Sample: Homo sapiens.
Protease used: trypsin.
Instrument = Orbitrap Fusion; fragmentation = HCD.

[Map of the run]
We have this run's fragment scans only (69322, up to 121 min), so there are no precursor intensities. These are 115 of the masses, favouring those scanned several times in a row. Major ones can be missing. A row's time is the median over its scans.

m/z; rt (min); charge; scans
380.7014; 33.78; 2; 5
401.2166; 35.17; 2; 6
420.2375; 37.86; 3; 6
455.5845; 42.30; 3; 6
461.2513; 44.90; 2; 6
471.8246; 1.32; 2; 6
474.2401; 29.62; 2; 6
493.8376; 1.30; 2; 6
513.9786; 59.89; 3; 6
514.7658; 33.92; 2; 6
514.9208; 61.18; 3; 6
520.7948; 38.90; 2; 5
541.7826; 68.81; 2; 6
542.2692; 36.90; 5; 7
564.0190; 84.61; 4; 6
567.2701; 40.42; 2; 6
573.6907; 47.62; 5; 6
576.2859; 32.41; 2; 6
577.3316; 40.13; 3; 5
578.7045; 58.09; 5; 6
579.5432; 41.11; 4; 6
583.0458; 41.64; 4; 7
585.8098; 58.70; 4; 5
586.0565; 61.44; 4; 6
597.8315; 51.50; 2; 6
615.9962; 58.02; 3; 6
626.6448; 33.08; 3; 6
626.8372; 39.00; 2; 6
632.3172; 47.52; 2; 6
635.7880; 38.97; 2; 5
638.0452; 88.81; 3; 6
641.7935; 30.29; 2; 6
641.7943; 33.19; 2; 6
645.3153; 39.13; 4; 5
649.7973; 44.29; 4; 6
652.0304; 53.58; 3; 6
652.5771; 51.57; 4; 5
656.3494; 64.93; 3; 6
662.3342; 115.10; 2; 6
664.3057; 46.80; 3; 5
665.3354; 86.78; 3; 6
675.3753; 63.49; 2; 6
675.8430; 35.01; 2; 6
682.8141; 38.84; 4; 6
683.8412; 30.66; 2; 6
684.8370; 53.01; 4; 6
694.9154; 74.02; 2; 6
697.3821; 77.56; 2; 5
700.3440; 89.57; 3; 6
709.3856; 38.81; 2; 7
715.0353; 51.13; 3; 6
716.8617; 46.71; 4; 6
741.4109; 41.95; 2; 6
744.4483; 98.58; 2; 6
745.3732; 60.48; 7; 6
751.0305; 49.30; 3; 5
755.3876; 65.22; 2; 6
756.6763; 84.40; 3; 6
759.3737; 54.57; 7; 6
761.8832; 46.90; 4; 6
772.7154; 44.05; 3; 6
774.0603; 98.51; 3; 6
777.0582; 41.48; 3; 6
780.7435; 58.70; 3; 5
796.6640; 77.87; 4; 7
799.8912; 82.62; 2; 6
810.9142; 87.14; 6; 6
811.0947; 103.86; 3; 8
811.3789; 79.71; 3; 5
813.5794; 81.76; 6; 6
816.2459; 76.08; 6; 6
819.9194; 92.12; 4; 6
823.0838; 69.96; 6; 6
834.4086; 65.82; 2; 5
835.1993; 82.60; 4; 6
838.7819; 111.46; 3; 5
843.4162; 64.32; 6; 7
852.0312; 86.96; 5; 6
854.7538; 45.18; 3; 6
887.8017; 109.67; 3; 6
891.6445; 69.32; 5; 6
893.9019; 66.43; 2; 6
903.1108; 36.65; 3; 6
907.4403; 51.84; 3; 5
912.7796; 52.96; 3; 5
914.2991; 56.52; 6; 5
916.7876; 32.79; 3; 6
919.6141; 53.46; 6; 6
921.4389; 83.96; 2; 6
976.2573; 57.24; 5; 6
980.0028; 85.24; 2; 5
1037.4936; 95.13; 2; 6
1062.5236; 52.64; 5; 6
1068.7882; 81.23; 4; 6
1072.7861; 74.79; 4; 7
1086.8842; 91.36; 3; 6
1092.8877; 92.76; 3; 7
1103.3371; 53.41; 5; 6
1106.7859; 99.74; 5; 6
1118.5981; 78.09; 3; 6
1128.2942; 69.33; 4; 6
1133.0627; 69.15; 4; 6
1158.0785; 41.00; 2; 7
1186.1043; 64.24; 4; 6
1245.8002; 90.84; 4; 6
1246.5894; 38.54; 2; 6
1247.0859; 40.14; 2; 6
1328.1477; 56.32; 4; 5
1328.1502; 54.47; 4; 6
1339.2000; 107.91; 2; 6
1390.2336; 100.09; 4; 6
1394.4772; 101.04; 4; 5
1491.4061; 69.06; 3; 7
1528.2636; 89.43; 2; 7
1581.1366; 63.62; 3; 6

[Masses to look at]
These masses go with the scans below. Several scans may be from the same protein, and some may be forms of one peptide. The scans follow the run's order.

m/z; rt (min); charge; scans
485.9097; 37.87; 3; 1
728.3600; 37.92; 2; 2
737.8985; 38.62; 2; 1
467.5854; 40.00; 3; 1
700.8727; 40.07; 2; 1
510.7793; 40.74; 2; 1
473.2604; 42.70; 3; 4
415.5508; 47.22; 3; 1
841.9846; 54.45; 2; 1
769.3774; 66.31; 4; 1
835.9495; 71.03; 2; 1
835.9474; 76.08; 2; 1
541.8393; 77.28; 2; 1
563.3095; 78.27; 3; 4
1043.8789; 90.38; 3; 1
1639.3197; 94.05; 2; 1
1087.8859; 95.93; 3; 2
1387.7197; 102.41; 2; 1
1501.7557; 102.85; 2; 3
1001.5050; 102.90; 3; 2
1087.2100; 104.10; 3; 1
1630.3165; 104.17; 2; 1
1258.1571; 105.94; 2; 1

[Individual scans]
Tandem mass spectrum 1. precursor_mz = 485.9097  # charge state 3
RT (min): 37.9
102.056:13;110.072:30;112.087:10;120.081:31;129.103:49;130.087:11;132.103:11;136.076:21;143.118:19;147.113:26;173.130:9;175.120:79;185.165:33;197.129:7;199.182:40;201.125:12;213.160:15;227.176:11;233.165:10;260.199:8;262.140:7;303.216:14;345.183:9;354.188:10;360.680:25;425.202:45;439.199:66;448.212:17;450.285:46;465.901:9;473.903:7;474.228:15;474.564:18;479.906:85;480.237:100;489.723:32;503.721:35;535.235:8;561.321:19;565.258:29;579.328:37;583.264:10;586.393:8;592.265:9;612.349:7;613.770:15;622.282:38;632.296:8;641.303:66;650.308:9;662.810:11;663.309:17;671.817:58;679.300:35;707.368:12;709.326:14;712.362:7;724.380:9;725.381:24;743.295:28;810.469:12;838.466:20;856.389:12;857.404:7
What each peak is: 175.12 [y1], 303.22 [y2], 450.29 [y3], 579.33 [y4], 565.26 [y8++], 622.28 [y9++], 671.82 [y10++], 448.21 [y10+++], 213.16 [b2], 439.20 [b7++], 503.72 [b8++], 641.30 [b10++], 561.32 [y4-H2O], 613.77 [y9-NH3++], 662.81 [y10-H2O++], 663.31 [y10-NH3++], 632.30 [b10-H2O++], 185.17 [a2], 479.91 [precursor-H2O+++], 480.24 [precursor-NH3+++], 102.06 [immonium E], 110.07 [immonium H], 112.09 [immonium R-NH3], 120.08 [immonium F]
Proposed peptide: LVNHFVEEFKR plus a calcium ion in place of two protons (+37.947 Da), site not determined 90%
Protein: Heat shock 70 kDa protein 1A (HSPA1A, P0DMV8)

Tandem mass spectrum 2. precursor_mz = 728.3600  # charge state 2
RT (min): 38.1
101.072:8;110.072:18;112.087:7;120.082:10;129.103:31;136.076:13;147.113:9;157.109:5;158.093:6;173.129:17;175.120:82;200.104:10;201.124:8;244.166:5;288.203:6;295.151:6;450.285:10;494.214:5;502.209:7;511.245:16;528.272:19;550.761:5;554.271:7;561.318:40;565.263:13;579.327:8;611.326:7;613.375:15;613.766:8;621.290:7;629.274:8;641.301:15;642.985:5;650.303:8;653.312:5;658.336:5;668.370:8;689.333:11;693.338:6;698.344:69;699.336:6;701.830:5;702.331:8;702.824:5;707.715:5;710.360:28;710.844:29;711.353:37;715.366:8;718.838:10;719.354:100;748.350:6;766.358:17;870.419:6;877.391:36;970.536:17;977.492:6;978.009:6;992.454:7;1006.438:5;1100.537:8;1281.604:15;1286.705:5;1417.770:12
Same neutral mass as scan 1, at another charge and at about the same time. Recurring here: that scan's b10++, y1, y3, y4 and y8++.
What each peak is: 175.12 [y1], 450.29 [y3], 579.33 [y4], 992.45 [y7], 565.26 [y8++], 611.33 [b5], 877.39 [b7], 1006.44 [b8], 1281.60 [b10], 641.30 [b10++], 157.11 [y1-H2O], 158.09 [y1-NH3], 561.32 [y4-H2O], 613.77 [y9-NH3++], 719.35 [precursor-H2O++], 110.07 [immonium H], 112.09 [immonium R-NH3], 120.08 [immonium F]
Proposed peptide: LVNHFVEEFKR, carrying a calcium ion in place of two protons (+37.947 Da) at an undetermined site 90%
Protein: Heat shock 70 kDa protein 1A (HSPA1A, P0DMV8)

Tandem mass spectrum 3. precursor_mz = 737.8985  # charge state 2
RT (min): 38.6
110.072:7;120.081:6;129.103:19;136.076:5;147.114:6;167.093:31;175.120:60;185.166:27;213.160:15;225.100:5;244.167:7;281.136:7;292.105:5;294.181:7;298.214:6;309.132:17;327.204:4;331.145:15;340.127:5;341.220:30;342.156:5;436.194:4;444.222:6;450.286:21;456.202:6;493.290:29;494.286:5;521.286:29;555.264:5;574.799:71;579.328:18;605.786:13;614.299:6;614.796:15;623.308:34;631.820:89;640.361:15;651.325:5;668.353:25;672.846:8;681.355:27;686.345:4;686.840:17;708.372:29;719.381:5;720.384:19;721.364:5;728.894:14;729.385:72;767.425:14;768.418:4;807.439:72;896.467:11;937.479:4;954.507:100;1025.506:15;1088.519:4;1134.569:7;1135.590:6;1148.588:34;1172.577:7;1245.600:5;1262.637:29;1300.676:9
Relative to scan 1, this peptide measures about 19.08 Da heavier. The peaks in common include that scan's b2, y1, y3 and y4. Moved by the same mass, divided by the ion's charge: scan 1's y8++ to 574.80, y9++ to 631.82, y10++ to 681.36.
What each peak is: 175.12 [y1], 450.29 [y3], 579.33 [y4], 708.37 [y5], 807.44 [y6], 954.51 [y7], 1148.59 [y8], 574.80 [y8++], 1262.64 [y9], 631.82 [y9++], 681.36 [y10++], 213.16 [b2], 327.20 [b3], 521.29 [b4], 668.35 [b5], 767.43 [b6], 896.47 [b7], 1025.51 [b8], 1172.58 [b9], 1300.68 [b10], 937.48 [y7-NH3], 1245.60 [y9-NH3], 623.31 [y9-NH3++], 672.85 [y10-NH3++], 651.33 [b5-NH3], 185.17 [a2], 493.29 [a4], 640.36 [a5], 728.89 [precursor-H2O++], 729.39 [precursor-NH3++], 281.14 [internal NH[Carbamidomethyl]-CO], 309.13 [internal NH[Carbamidomethyl]], 342.16 [internal H[Carbamidomethyl]F], 456.20 [internal NH[Carbamidomethyl]F], 110.07 [immonium H], 120.08 [immonium F]
Proposed peptide: LVNH[Carbamidomethyl]FVEEFKR 90%
Protein: Heat shock 70 kDa protein 1A (HSPA1A, P0DMV8)

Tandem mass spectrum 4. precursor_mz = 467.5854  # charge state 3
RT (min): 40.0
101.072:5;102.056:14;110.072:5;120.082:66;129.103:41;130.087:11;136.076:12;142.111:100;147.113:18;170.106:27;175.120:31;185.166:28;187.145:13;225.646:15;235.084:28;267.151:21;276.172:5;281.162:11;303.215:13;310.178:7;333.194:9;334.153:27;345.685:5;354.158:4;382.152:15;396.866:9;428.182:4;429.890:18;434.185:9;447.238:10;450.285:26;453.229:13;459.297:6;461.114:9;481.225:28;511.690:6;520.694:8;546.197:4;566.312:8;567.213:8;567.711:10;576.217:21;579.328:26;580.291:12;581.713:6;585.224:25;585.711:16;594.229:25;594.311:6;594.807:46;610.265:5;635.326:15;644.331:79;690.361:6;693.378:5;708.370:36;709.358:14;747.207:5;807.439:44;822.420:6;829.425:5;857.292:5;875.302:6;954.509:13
Compared with scan 3, this peptide measures about 74.05 Da lighter. Recurring here: scan 3's y1, y3, y4, y5, y6 and y7. Moved by the same mass, divided by the ion's charge: scan 3's b4 to 447.24, b5 to 594.31, b6 to 693.38, b7 to 822.42, y10++ to 644.33.
What each peak is: 175.12 [y1], 303.22 [y2], 450.29 [y3], 225.65 [y3++], 579.33 [y4], 708.37 [y5], 807.44 [y6], 954.51 [y7], 396.87 [y9+++], 644.33 [y10++], 429.89 [y10+++], 310.18 [b3], 447.24 [b4], 594.31 [b5], 693.38 [b6], 822.42 [b7], 281.16 [y4-H2O++], 690.36 [y5-H2O], 345.69 [y5-H2O++], 635.33 [y10-H2O++], 185.17 [a2], 566.31 [a5], 334.15 [internal VN[Ammonia-loss]H], 382.15 [internal N[Ammonia-loss]HF], 481.23 [internal VN[Ammonia-loss]HF], 102.06 [immonium E], 110.07 [immonium H], 120.08 [immonium F]
Proposed peptide: LVN[Ammonia-loss]HFVEEFKR 75%
Protein: Heat shock 70 kDa protein 1A (HSPA1A, P0DMV8), if the peptide is right

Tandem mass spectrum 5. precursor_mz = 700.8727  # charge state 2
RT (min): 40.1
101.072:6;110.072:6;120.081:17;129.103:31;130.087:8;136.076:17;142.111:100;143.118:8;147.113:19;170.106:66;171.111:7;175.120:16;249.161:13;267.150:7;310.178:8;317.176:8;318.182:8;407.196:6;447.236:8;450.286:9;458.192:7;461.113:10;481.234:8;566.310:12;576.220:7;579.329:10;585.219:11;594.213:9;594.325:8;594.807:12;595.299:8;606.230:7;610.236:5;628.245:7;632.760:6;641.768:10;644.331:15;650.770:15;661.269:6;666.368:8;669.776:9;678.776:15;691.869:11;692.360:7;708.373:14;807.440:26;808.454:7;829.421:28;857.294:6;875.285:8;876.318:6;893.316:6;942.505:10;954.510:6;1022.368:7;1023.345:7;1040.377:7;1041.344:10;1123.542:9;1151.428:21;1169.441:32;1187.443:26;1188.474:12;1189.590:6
Relative to scan 3, this peptide measures about 74.05 Da lighter. Shared peaks include scan 3's y1, y3, y4, y5, y6 and y7. Shifted by that mass, divided by the ion's charge: that scan's b4 to 447.24, y10++ to 644.33.
What each peak is: 175.12 [y1], 450.29 [y3], 579.33 [y4], 708.37 [y5], 807.44 [y6], 954.51 [y7], 644.33 [y10++], 310.18 [b3], 447.24 [b4], 691.87 [precursor-H2O++], 692.36 [precursor-NH3++], 110.07 [immonium H], 120.08 [immonium F]
Proposed peptide: LVN[Ammonia-loss]HFVEEFKR 75%
Protein: Heat shock 70 kDa protein 1A (HSPA1A, P0DMV8), if the peptide is right

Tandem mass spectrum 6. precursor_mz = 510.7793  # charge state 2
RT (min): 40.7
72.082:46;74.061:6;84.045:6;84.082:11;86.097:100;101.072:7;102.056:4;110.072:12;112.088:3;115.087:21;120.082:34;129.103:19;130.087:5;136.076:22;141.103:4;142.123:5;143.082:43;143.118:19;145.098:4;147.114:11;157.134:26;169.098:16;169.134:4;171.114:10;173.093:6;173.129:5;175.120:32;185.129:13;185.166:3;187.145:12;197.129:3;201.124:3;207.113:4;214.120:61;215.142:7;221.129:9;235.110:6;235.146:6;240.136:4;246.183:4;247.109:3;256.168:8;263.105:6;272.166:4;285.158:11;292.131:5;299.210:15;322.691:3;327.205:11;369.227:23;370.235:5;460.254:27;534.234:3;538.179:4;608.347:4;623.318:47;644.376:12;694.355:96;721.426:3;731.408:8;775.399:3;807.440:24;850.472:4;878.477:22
What each peak is: 175.12 [y1], 460.25 [y4], 623.32 [y5], 694.36 [y6], 807.44 [y7], 878.48 [y8], 143.08 [b2], 214.12 [b3], 327.21 [b4], 731.41 [b8], 115.09 [a2], 299.21 [a4], 143.12 [internal GL-CO], 157.13 [internal AI-CO], 171.11 [internal GL], 185.13 [internal AI], 207.11 [internal AY-CO], 235.11 [internal AY], 256.17 [internal AAI], 292.13 [internal AYG], 86.10 [immonium L/I], 112.09 [immonium R-NH3], 136.08 [immonium Y]
Proposed peptide: AAAIAYGLDR 99%
Protein: Heat shock 70 kDa protein 1A (HSPA1A, P0DMV8) (or a close relative)

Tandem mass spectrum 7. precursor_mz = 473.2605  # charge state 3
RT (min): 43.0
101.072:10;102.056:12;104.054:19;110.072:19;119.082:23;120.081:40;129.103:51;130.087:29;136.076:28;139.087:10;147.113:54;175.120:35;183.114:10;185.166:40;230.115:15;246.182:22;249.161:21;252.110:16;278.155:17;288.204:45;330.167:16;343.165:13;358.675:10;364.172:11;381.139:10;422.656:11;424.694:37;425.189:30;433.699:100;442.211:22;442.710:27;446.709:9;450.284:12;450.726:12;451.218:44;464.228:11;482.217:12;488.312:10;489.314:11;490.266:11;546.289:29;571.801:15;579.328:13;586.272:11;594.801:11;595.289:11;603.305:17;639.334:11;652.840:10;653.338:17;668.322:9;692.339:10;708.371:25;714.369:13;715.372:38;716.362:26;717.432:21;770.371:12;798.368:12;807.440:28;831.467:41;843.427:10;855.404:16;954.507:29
Compared with scan 3, this peptide measures about 57.02 Da lighter. The peaks in common include scan 3's y1, y3, y4, y5, y6 and y7. Moved by the same mass, divided by the ion's charge: that scan's y8++ to 546.29, y9++ to 603.31, y10++ to 652.84.
What each peak is: 175.12 [y1], 450.28 [y3], 579.33 [y4], 708.37 [y5], 807.44 [y6], 954.51 [y7], 546.29 [y8++], 603.31 [y9++], 652.84 [y10++], 594.80 [y9-NH3++], 185.17 [a2], 102.06 [immonium E], 110.07 [immonium H], 120.08 [immonium F]
Proposed peptide: LVNHFVEEFKR 99%
Protein: Heat shock 70 kDa protein 1A (HSPA1A, P0DMV8)

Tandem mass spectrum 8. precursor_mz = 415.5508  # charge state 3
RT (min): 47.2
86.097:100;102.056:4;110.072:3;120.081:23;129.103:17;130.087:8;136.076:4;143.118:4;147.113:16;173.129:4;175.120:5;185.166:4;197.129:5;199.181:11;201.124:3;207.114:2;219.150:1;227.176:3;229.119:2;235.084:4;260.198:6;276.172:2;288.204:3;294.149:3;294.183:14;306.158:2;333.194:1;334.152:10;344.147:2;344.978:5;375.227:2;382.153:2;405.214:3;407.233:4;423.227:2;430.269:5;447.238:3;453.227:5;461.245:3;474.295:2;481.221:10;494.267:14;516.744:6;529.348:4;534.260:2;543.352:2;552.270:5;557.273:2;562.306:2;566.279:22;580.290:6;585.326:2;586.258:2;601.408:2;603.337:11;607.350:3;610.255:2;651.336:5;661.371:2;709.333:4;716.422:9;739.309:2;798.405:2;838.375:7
What each peak is: 147.11 [y1], 294.18 [y2], 423.23 [y3], 552.27 [y4], 651.34 [y5], 798.41 [y6], 516.74 [y8++], 566.28 [y9++], 447.24 [b4], 129.10 [y1-H2O], 130.09 [y1-NH3], 276.17 [y2-H2O], 405.21 [y3-H2O], 534.26 [y4-H2O], 557.27 [y9-H2O++], 185.17 [a2], 201.12 [internal VE-CO], 229.12 [internal VE], 235.08 [internal N[Ammonia-loss]H], 334.15 [internal VN[Ammonia-loss]H], 382.15 [internal N[Ammonia-loss]HF], 481.22 [internal VN[Ammonia-loss]HF], 86.10 [immonium L/I], 102.06 [immonium E], 110.07 [immonium H], 120.08 [immonium F]
Proposed peptide: LVN[Ammonia-loss]HFVEEFK 75%
Protein: Heat shock 70 kDa protein 1A (HSPA1A, P0DMV8), if the peptide is right

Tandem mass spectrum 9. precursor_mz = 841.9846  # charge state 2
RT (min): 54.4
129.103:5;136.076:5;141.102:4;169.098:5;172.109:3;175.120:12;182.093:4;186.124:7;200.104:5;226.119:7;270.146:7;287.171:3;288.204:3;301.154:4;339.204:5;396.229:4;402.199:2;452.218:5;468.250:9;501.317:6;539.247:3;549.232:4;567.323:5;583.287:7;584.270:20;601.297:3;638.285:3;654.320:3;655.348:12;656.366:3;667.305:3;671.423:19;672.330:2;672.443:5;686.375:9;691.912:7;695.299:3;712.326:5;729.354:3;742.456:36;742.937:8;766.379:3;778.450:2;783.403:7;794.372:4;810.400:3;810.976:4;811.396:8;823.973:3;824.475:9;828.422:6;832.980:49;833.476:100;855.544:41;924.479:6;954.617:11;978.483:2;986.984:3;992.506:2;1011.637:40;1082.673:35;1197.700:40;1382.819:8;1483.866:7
What each peak is: 175.12 [y1], 288.20 [y2], 501.32 [y4], 671.42 [y6], 742.46 [y7], 855.54 [y8], 954.62 [y9], 1011.64 [y10], 1082.67 [y11], 1197.70 [y12], 1382.82 [y13], 691.91 [y13++], 1483.87 [y14], 200.10 [b2], 301.15 [b3], 601.30 [b5], 672.33 [b6], 729.35 [b7], 828.42 [b8], 182.09 [b2-H2O], 583.29 [b5-H2O], 584.27 [b5-NH3], 654.32 [b6-H2O], 712.33 [b7-NH3], 811.40 [b8-NH3], 924.48 [b9-NH3], 172.11 [a2], 832.98 [precursor-H2O++], 833.48 [precursor-NH3++], 287.17 [internal TK[Carbamidomethyl]], 402.20 [internal TK[Carbamidomethyl]D]
Proposed peptide: QATK[Carbamidomethyl]DAGVIAGLNVLR 90%
Protein: Heat shock 70 kDa protein 1A (HSPA1A, P0DMV8) (or a close relative)

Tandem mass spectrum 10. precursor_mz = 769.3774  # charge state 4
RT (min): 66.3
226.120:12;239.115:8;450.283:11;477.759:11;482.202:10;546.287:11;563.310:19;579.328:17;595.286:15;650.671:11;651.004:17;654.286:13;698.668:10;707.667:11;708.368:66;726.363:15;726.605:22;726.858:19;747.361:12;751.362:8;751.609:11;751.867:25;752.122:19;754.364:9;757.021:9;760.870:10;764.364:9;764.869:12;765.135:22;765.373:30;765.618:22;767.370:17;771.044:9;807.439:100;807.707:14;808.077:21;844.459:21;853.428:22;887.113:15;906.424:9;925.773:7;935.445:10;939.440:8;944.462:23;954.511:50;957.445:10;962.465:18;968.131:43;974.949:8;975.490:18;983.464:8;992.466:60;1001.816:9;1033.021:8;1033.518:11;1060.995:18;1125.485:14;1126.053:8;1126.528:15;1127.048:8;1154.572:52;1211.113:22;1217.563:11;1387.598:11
Compared with scan 3, this peptide measures about 1599.70 Da heavier. Recurring here: that scan's y3, y4, y5, y6 and y7.
What each peak is: 450.28 [y3], 579.33 [y4], 708.37 [y5], 807.44 [y6], 954.51 [y7], 477.76 [y7++], 546.29 [y8++], 844.46 [y13++], 563.31 [y13+++], 650.67 [y15+++], 1033.02 [y16++], 1126.05 [y18++], 1154.57 [y19++], 1211.11 [y20++], 853.43 [y21+++], 887.11 [y22+++], 944.46 [y24+++], 968.13 [y25+++], 1001.82 [y26+++], 654.29 [b7], 767.37 [b8], 1125.49 [b12], 1387.60 [b14], 935.45 [b18++], 992.47 [b19++], 1061.00 [b20++], 707.67 [b20+++], 226.12 [b3-H2O], 983.46 [b19-H2O++], 764.87 [precursor-H2O++++], 239.12 [internal TH], 651.00 [y15+++ 13C], 1033.52 [y16++ 13C]
Proposed peptide: ATAGDTHLGGEDFDNRLVNHFVEEFKR 99%
Protein: Heat shock 70 kDa protein 1A (HSPA1A, P0DMV8)

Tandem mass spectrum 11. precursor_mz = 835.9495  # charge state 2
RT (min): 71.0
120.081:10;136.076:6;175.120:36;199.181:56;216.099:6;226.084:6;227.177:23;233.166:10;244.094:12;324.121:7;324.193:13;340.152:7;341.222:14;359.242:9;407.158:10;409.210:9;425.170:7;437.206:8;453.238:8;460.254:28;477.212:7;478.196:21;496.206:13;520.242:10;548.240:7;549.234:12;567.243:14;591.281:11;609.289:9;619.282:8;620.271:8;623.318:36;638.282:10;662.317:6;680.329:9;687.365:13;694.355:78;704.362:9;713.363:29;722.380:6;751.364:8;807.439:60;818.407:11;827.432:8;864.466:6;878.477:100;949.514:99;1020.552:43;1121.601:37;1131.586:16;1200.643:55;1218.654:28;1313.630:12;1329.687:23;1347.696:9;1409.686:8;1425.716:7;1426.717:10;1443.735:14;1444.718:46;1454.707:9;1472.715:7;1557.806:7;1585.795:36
Compared with scan 6, the neutral mass is about 650.34 Da heavier. Shared peaks include scan 6's y1, y4, y5, y6, y7 and y8.
What each peak is: 175.12 [y1], 460.25 [y4], 623.32 [y5], 694.36 [y6], 807.44 [y7], 878.48 [y8], 949.51 [y9], 1020.55 [y10], 1121.60 [y11], 1218.65 [y12], 1347.70 [y13], 1444.72 [y14], 1557.81 [y15], 227.18 [b2], 324.19 [b3], 453.24 [b4], 722.38 [b7], 1200.64 [y12-H2O], 1329.69 [y13-H2O], 704.36 [b7-H2O], 199.18 [a2], 827.43 [precursor-NH3++], 324.12 [internal N[Ammonia-loss]EP], 340.15 [internal IN[Ammonia-loss]E], 425.17 [internal N[Ammonia-loss]EPT], 437.21 [internal IN[Ammonia-loss]EP], 136.08 [immonium Y]
Proposed peptide: IIN[Ammonia-loss]EPTAAAIAYGLDR 75%
Protein: Heat shock 70 kDa protein 1A (HSPA1A, P0DMV8) (or a close relative), if the peptide is right

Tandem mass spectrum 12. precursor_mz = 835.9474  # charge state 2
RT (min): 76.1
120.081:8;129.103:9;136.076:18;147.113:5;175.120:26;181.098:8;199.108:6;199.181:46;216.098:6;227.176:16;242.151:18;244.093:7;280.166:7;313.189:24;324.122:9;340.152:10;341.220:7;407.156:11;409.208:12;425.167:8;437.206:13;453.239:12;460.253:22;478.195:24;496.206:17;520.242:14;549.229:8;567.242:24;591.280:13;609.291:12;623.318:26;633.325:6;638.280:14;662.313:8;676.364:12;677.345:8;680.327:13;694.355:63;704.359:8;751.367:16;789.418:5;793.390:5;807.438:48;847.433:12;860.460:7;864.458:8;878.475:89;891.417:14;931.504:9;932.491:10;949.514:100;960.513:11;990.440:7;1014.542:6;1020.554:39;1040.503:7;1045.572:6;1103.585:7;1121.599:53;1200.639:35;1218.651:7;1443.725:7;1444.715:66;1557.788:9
What each peak is: 175.12 [y1], 460.25 [y4], 623.32 [y5], 694.36 [y6], 807.44 [y7], 878.48 [y8], 949.51 [y9], 1020.55 [y10], 1121.60 [y11], 1218.65 [y12], 1444.72 [y14], 1557.79 [y15], 227.18 [b2], 453.24 [b4], 864.46 [b9], 860.46 [y8-H2O], 931.50 [y9-H2O], 932.49 [y9-NH3], 1103.59 [y11-H2O], 1200.64 [y12-H2O], 633.33 [b6-H2O], 704.36 [b7-H2O], 960.51 [b10-NH3], 199.18 [a2], 181.10 [internal PT-H2O], 199.11 [internal PT], 324.12 [internal N[Ammonia-loss]EP], 340.15 [internal IN[Ammonia-loss]E], 425.17 [internal N[Ammonia-loss]EPT], 437.21 [internal IN[Ammonia-loss]EP], 136.08 [immonium Y]
Proposed peptide: IIN[Ammonia-loss]EPTAAAIAYGLDR 45%
Protein: Heat shock 70 kDa protein 1A (HSPA1A, P0DMV8) (or a close relative), if the peptide is right

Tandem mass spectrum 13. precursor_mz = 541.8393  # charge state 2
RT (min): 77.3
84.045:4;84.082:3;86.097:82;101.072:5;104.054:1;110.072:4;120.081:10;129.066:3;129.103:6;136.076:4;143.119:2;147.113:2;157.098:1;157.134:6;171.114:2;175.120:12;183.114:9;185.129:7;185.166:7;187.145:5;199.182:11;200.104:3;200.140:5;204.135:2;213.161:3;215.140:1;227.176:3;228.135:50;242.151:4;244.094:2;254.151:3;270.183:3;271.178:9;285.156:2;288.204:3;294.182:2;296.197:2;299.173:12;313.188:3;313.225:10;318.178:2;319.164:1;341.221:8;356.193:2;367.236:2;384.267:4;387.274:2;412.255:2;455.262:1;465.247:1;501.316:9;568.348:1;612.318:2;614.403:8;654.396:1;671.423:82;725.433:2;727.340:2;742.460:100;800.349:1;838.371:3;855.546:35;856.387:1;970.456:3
Relative to scan 9, this peptide measures about 600.29 Da lighter. Shared peaks include scan 9's y1, y2, y4, y6, y7 and y8. Shifted by that mass: that scan's b7 to 129.07 (b2 here), b8 to 228.14 (b3 here).
What each peak is: 175.12 [y1], 288.20 [y2], 387.27 [y3], 501.32 [y4], 614.40 [y5], 671.42 [y6], 742.46 [y7], 855.55 [y8], 129.07 [b2], 228.14 [b3], 341.22 [b4], 412.26 [b5], 271.18 [y2-NH3], 654.40 [y6-NH3], 725.43 [y7-NH3], 101.07 [a2], 200.14 [a3], 313.23 [a4], 129.10 [internal GV-CO], 143.12 [internal GL-CO], 157.10 [internal GV], 157.13 [internal IA-CO], 171.11 [internal GL], 185.13 [internal IA], 185.17 [internal VI-CO], 213.16 [internal VI], 242.15 [internal IAG], 270.18 [internal GVI], 285.16 [internal GLN], 356.19 [internal AGLN], 86.10 [immonium L/I]
Proposed peptide: AGVIAGLNVLR 99%
Protein: Heat shock 70 kDa protein 1A (HSPA1A, P0DMV8) (or a close relative)

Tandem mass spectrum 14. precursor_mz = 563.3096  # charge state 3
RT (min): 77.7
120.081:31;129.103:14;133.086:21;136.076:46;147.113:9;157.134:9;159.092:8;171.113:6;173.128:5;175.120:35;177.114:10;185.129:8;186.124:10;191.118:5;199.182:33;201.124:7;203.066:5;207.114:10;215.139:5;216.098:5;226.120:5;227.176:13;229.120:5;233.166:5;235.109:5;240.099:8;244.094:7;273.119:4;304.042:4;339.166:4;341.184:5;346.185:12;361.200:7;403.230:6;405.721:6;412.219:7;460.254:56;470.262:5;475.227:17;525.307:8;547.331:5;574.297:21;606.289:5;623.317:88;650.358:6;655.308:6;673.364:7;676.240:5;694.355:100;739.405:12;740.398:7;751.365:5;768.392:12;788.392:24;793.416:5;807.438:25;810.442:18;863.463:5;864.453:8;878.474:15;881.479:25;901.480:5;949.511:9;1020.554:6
Compared with scan 6, the neutral mass is about 667.36 Da heavier. Shared peaks include scan 6's y1, y4, y5, y6, y7 and y8. Shifted by that mass: scan 6's b2 to 810.44 (b8 here), b3 to 881.48 (b9 here).
What each peak is: 175.12 [y1], 403.23 [y3], 460.25 [y4], 623.32 [y5], 694.36 [y6], 807.44 [y7], 878.47 [y8], 949.51 [y9], 1020.55 [y10], 227.18 [b2], 470.26 [b4], 739.41 [b7], 810.44 [b8], 881.48 [b9], 273.12 [y2-NH3], 606.29 [y5-NH3], 339.17 [y6-NH3++], 650.36 [b6-H2O], 793.42 [b8-NH3], 863.46 [b9-H2O], 864.45 [b9-NH3], 199.18 [a2], 157.13 [internal AI-CO], 171.11 [internal GL], 185.13 [internal AI], 201.12 [internal LD-CO], 207.11 [internal AY-CO], 216.10 [internal NE-CO], 229.12 [internal LD], 235.11 [internal AY], 244.09 [internal NE], 341.18 [internal PTAA], 412.22 [internal PTAAA], 525.31 [internal PTAAAI], 136.08 [immonium Y]
Proposed peptide: IINEPTAAAIAYGLDR 99%
Protein: Heat shock 70 kDa protein 1A (HSPA1A, P0DMV8) (or a close relative)

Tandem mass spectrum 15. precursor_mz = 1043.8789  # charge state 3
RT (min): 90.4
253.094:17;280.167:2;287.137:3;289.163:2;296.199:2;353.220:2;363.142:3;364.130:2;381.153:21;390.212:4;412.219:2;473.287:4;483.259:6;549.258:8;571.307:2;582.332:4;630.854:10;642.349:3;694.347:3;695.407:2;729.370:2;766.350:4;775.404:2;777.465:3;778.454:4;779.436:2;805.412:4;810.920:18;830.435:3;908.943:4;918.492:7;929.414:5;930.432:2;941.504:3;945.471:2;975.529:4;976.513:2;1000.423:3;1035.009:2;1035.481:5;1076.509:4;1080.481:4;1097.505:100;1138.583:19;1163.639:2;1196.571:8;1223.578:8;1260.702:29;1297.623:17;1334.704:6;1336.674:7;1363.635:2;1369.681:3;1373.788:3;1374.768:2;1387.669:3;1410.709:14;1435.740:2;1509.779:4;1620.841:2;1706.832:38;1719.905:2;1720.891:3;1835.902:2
What each peak is: 390.21 [y3], 766.35 [y6], 929.41 [y7], 1097.51 [y9], 549.26 [y9++], 1196.57 [y10], 1297.62 [y11], 1410.71 [y12], 1509.78 [y13], 571.31 [b5], 642.35 [b6], 805.41 [b7], 918.49 [b8], 975.53 [b9], 1138.58 [b10], 1334.70 [b12], 1435.74 [b13], 775.40 [b14++], 1620.84 [b15], 810.92 [b15++], 1719.91 [b16], 1080.48 [y9-NH3], 353.22 [b3-H2O], 287.14 [internal TNA], 412.22 [internal PVTN], 483.26 [internal PVTNA]
Proposed peptide: KEIAEAYLGYPVTNAVITVPAYFNDSQR 99%
Protein: Heat shock 70 kDa protein 1A (HSPA1A, P0DMV8)

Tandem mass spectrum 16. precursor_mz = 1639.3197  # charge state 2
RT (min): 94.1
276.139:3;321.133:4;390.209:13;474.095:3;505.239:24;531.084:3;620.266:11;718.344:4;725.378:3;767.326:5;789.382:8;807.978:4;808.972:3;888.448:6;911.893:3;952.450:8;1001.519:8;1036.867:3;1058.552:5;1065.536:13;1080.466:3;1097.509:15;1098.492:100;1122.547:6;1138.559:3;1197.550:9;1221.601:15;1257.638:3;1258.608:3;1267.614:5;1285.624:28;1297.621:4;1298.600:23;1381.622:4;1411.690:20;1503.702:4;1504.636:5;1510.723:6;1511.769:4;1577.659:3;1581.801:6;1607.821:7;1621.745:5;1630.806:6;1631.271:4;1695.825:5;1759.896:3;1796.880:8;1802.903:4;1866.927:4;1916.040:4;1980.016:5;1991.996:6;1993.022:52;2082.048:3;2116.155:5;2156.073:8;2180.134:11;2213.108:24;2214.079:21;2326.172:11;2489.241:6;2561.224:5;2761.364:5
What each peak is: 390.21 [y3], 505.24 [y4], 620.27 [y5], 767.33 [y6], 1098.49 [y9], 1197.55 [y10], 1298.60 [y11], 1411.69 [y12], 1581.80 [y14], 1695.83 [y15], 1796.88 [y16], 1993.02 [y18], 2156.07 [y19], 2213.11 [y20], 2326.17 [y21], 2489.24 [y22], 276.14 [b2], 718.34 [b6], 789.38 [b7], 952.45 [b8], 1065.54 [b9], 1122.55 [b10], 1285.62 [b11], 1866.93 [b17], 1980.02 [b18], 2180.13 [b20], 1080.47 [y9-H2O], 888.45 [b8-CH4SO], 1058.55 [b10-CH4SO], 1267.61 [b11-H2O], 1630.81 [precursor-NH3++]
Proposed peptide: M[Oxidation]KEIAEAYLGYPVTNAVITVPAYFN[Deamidated]DSQR 99%
Protein: Heat shock 70 kDa protein 1A (HSPA1A, P0DMV8)

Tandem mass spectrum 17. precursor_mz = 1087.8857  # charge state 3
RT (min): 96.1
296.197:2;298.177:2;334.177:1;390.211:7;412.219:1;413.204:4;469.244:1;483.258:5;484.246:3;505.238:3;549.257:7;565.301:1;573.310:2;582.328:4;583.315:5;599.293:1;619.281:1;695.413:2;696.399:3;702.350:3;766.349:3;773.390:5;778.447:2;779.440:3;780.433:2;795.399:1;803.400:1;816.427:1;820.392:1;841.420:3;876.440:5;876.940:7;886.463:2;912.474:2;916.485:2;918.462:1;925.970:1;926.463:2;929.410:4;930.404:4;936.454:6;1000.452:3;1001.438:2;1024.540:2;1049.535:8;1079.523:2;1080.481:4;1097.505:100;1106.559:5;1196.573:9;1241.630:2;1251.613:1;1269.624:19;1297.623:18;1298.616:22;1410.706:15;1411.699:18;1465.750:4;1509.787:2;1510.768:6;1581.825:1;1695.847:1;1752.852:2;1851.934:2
Compared with scan 16, the neutral mass is about 15.99 Da lighter. Recurring here: that scan's y3, y4 and y15. Moved by the same mass: that scan's b6 to 702.35, b7 to 773.39, b8 to 936.45, b9 to 1049.54, b10 to 1106.56.
What each peak is: 390.21 [y3], 505.24 [y4], 619.28 [y5], 766.35 [y6], 929.41 [y7], 1000.45 [y8], 1097.51 [y9], 549.26 [y9++], 1196.57 [y10], 1297.62 [y11], 1410.71 [y12], 1509.79 [y13], 1695.85 [y15], 573.31 [b5], 702.35 [b6], 773.39 [b7], 936.45 [b8], 1049.54 [b9], 1106.56 [b10], 1269.62 [b11], 1465.75 [b13], 841.42 [b15++], 1752.85 [b16], 876.94 [b16++], 1851.93 [b17], 926.46 [b17++], 1080.48 [y9-NH3], 1251.61 [b11-H2O], 1024.54 [b19-H2O++], 1241.63 [a11], 298.18 [internal PVT], 334.18 [internal YLG], 413.20 [internal PVTN[Deamidated]], 484.25 [internal PVTN[Deamidated]A], 583.32 [internal PVTN[Deamidated]AV], 1298.62 [y11 13C], 1411.70 [y12 13C]
Proposed peptide: MKEIAEAYLGYPVTN[Deamidated]AVITVPAYFNDSQR 95%
Protein: Heat shock 70 kDa protein 1A (HSPA1A, P0DMV8)

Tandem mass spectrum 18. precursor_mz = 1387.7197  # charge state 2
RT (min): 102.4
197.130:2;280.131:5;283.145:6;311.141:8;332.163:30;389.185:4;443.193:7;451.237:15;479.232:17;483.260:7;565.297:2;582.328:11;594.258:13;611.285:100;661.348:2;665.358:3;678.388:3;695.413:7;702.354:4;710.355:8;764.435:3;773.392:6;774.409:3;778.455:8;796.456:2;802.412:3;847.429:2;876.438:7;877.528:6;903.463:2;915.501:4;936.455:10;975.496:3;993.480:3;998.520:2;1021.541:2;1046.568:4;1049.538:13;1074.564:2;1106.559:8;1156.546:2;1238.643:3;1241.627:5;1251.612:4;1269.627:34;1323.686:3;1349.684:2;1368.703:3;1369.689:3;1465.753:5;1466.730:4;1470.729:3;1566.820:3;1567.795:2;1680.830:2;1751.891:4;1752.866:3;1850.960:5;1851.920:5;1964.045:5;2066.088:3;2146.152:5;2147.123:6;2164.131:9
Compared with scan 17, the neutral mass is about 487.21 Da lighter. The peaks in common include scan 17's b6, b7, b8, b9, b10, b11 and b13.
What each peak is: 280.13 [y2], 443.19 [y3], 611.29 [y5], 710.36 [y6], 389.19 [b3], 702.35 [b6], 773.39 [b7], 936.46 [b8], 1049.54 [b9], 1106.56 [b10], 1269.63 [b11], 1465.75 [b13], 1566.82 [b14], 1680.83 [b15], 1751.89 [b16], 876.44 [b16++], 1850.96 [b17], 1964.05 [b18], 2164.13 [b20], 594.26 [y5-NH3], 1251.61 [b11-H2O], 2146.15 [b20-H2O], 2147.12 [b20-NH3], 1021.54 [a9], 1241.63 [a11], 197.13 [internal PV], 283.15 [internal YF-CO], 311.14 [internal YF], 332.16 [internal PAY], 479.23 [internal PAYF], 483.26 [internal PVTNA], 582.33 [internal PVTNAV]
Proposed peptide: MKEIAEAYLGYPVTNAVITVPAYFN 99%
Protein: Heat shock 70 kDa protein 1A (HSPA1A, P0DMV8)

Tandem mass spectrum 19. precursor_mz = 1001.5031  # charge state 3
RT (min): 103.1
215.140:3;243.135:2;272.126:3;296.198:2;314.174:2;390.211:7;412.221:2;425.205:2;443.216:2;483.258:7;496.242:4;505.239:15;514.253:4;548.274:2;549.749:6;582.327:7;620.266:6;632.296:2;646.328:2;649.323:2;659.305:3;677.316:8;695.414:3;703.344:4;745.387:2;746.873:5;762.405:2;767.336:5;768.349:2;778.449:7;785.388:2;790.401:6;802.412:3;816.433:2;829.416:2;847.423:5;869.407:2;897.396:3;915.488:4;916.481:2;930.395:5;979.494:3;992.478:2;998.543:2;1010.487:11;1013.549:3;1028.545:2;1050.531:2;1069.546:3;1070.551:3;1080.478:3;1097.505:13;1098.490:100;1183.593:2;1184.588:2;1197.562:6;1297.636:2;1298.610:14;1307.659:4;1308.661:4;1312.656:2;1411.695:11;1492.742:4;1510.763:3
Against scan 17, the neutral mass is about 259.15 Da lighter. The peaks in common include that scan's y3 and y4. Shifted by that mass: scan 17's b7 to 514.25 (b5 here), b8 to 677.32 (b6 here), b9 to 790.40 (b7 here), b10 to 847.42 (b8 here), b11 to 1010.49 (b9 here).
What each peak is: 390.21 [y3], 505.24 [y4], 620.27 [y5], 767.34 [y6], 930.40 [y7], 1098.49 [y9], 549.75 [y9++], 1197.56 [y10], 1298.61 [y11], 1411.70 [y12], 1510.76 [y13], 243.14 [b2], 314.17 [b3], 443.22 [b4], 514.25 [b5], 677.32 [b6], 790.40 [b7], 847.42 [b8], 1010.49 [b9], 1307.66 [b12], 1492.74 [b14], 1080.48 [y9-H2O], 746.87 [y13-H2O++], 1069.55 [y19-H2O++], 425.21 [b4-H2O], 496.24 [b5-H2O], 659.31 [b6-H2O], 829.42 [b8-H2O], 992.48 [b9-H2O], 215.14 [a2], 649.32 [a6], 762.41 [a7], 272.13 [internal AEA], 412.22 [internal PVTN], 483.26 [internal PVTNA], 582.33 [internal PVTNAV], 1308.66 [b12 13C]
Proposed peptide: EIAEAYLGYPVTNAVITVPAYFN[Deamidated]DSQR 99%
Protein: Heat shock 70 kDa protein 1A (HSPA1A, P0DMV8)

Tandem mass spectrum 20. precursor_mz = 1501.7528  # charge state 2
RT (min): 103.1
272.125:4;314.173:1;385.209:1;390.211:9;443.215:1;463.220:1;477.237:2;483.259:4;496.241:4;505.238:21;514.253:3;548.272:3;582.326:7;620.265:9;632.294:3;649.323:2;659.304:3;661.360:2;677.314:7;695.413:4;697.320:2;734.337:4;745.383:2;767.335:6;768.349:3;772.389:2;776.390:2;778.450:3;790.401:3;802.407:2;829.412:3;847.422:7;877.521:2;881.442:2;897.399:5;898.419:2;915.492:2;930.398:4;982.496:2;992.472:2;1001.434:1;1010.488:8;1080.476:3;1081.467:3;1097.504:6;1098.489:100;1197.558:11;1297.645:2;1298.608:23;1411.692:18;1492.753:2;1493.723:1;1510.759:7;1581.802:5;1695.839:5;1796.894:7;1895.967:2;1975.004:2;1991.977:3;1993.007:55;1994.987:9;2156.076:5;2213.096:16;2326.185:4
Same neutral mass as scan 19, in a different charge state and at about the same time. The peaks in common include scan 19's y5, y6, y7, y9, y10, y11, y12 and y13.
What each peak is: 390.21 [y3], 505.24 [y4], 620.27 [y5], 767.34 [y6], 930.40 [y7], 1001.43 [y8], 1098.49 [y9], 1197.56 [y10], 1298.61 [y11], 1411.69 [y12], 1510.76 [y13], 1581.80 [y14], 1695.84 [y15], 1796.89 [y16], 1895.97 [y17], 1993.01 [y18], 2156.08 [y19], 2213.10 [y20], 2326.19 [y21], 314.17 [b3], 443.22 [b4], 514.25 [b5], 677.31 [b6], 790.40 [b7], 847.42 [b8], 1010.49 [b9], 1080.48 [y9-H2O], 1081.47 [y9-NH3], 1493.72 [y13-NH3], 1975.00 [y18-H2O], 496.24 [b5-H2O], 659.30 [b6-H2O], 772.39 [b7-H2O], 829.41 [b8-H2O], 992.47 [b9-H2O], 649.32 [a6], 982.50 [a9], 272.13 [internal AEA], 385.21 [internal IAEA], 477.24 [internal EAYL], 483.26 [internal PVTNA], 582.33 [internal PVTNAV]
Proposed peptide: EIAEAYLGYPVTNAVITVPAYFN[Deamidated]DSQR 99%
Protein: Heat shock 70 kDa protein 1A (HSPA1A, P0DMV8)

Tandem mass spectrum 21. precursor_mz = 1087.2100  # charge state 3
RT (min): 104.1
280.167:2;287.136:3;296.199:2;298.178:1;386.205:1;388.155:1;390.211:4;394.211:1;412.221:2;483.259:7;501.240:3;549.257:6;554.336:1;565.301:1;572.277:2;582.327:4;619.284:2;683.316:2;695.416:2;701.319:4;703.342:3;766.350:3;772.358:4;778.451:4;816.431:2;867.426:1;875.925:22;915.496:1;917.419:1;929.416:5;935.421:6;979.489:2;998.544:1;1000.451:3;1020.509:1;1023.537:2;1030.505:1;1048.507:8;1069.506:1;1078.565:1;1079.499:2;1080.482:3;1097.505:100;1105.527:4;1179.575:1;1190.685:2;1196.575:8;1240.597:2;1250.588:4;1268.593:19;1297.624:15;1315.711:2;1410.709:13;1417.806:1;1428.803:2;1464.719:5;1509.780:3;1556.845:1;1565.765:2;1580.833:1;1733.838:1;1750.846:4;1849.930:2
What each peak is: none
Proposed peptide: no confident match

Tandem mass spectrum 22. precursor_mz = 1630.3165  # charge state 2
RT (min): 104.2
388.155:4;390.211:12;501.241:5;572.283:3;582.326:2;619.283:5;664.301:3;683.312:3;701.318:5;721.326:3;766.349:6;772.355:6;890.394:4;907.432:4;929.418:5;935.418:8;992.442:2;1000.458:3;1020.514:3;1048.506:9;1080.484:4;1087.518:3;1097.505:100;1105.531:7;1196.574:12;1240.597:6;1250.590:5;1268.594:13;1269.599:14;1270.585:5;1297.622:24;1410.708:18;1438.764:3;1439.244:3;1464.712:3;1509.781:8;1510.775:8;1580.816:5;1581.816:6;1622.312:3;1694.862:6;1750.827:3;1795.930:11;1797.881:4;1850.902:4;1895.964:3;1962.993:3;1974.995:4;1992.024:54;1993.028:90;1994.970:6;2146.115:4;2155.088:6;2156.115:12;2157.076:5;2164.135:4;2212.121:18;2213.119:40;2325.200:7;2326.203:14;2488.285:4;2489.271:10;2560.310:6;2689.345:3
What each peak is: none
Proposed peptide: unassigned

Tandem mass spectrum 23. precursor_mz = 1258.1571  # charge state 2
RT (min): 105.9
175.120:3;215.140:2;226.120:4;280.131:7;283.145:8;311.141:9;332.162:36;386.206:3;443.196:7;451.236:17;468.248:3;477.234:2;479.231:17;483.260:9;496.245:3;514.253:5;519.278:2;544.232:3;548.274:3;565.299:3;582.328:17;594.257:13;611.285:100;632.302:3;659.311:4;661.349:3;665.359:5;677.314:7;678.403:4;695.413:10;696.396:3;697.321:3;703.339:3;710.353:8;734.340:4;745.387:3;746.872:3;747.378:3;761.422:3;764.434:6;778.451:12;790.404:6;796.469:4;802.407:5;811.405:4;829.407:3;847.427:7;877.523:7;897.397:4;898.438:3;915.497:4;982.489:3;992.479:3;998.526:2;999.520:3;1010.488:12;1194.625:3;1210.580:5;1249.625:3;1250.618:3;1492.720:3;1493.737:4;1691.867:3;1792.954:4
Against scan 18, the neutral mass is about 259.13 Da lighter. Recurring here: that scan's y2, y3, y5 and y6. Shifted by that mass: that scan's b8 to 677.31 (b6 here), b9 to 790.40 (b7 here), b10 to 847.43 (b8 here), b11 to 1010.49 (b9 here).
What each peak is: 280.13 [y2], 443.20 [y3], 611.29 [y5], 710.35 [y6], 811.41 [y7], 514.25 [b5], 677.31 [b6], 790.40 [b7], 847.43 [b8], 1010.49 [b9], 1492.72 [b14], 594.26 [y5-NH3], 496.25 [b5-H2O], 659.31 [b6-H2O], 829.41 [b8-H2O], 992.48 [b9-H2O], 215.14 [a2], 982.49 [a9], 1249.63 [precursor-NH3++], 283.15 [internal YF-CO], 311.14 [internal YF], 332.16 [internal PAY], 386.21 [internal VTNA], 477.23 [internal EAYL], 479.23 [internal PAYF], 483.26 [internal PVTNA], 582.33 [internal PVTNAV]
Proposed peptide: EIAEAYLGYPVTNAVITVPAYFN 99%
Protein: Heat shock 70 kDa protein 1A (HSPA1A, P0DMV8)

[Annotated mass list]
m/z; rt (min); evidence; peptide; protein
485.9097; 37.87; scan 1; LVNHFVEEFKR + a calcium ion in place of two protons (+37.947 Da) (site open); HSPA1A
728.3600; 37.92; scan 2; LVNHFVEEFKR + a calcium ion in place of two protons (+37.947 Da) (site open); HSPA1A
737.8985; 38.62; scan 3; LVNH[Carbamidomethyl]FVEEFKR; HSPA1A
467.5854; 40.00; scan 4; LVN[Ammonia-loss]HFVEEFKR (uncertain); HSPA1A, if the peptide is right
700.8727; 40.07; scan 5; LVN[Ammonia-loss]HFVEEFKR (uncertain); HSPA1A, if the peptide is right
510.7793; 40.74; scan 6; AAAIAYGLDR; HSPA1A (or a close relative)
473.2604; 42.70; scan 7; LVNHFVEEFKR; HSPA1A
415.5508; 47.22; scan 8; LVN[Ammonia-loss]HFVEEFK (uncertain); HSPA1A, if the peptide is right
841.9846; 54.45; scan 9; QATK[Carbamidomethyl]DAGVIAGLNVLR; HSPA1A (or a close relative)
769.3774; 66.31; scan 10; ATAGDTHLGGEDFDNRLVNHFVEEFKR; HSPA1A
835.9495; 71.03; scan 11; IIN[Ammonia-loss]EPTAAAIAYGLDR (uncertain); HSPA1A (or a close relative), if the peptide is right
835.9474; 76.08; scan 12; IIN[Ammonia-loss]EPTAAAIAYGLDR (only a guess); HSPA1A (or a close relative), if the peptide is right
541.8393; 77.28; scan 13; AGVIAGLNVLR; HSPA1A (or a close relative)
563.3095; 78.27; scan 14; IINEPTAAAIAYGLDR; HSPA1A (or a close relative)
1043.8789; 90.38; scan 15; KEIAEAYLGYPVTNAVITVPAYFNDSQR; HSPA1A
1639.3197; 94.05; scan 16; M[Oxidation]KEIAEAYLGYPVTNAVITVPAYFN[Deamidated]DSQR; HSPA1A
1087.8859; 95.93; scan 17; MKEIAEAYLGYPVTN[Deamidated]AVITVPAYFNDSQR; HSPA1A
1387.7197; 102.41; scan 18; MKEIAEAYLGYPVTNAVITVPAYFN; HSPA1A
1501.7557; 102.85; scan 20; EIAEAYLGYPVTNAVITVPAYFN[Deamidated]DSQR; HSPA1A
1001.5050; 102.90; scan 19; EIAEAYLGYPVTNAVITVPAYFN[Deamidated]DSQR; HSPA1A
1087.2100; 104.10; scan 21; not assigned; -
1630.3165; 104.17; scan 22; not assigned; -
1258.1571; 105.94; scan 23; EIAEAYLGYPVTNAVITVPAYFN; HSPA1A

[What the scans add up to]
- Scans 1, 2, 3, 6, 7, 9, 10, 13, 14, 15, 16, 17, 18, 19, 20 and 23: 11 peptides of Heat shock 70 kDa protein 1A (HSPA1A, P0DMV8). These scans cover residues 127-187 and 221-247 of its 641 residues. 4 of the peptides could also come from a close relative. Scans 4, 5, 8, 11 and 12 may belong here too.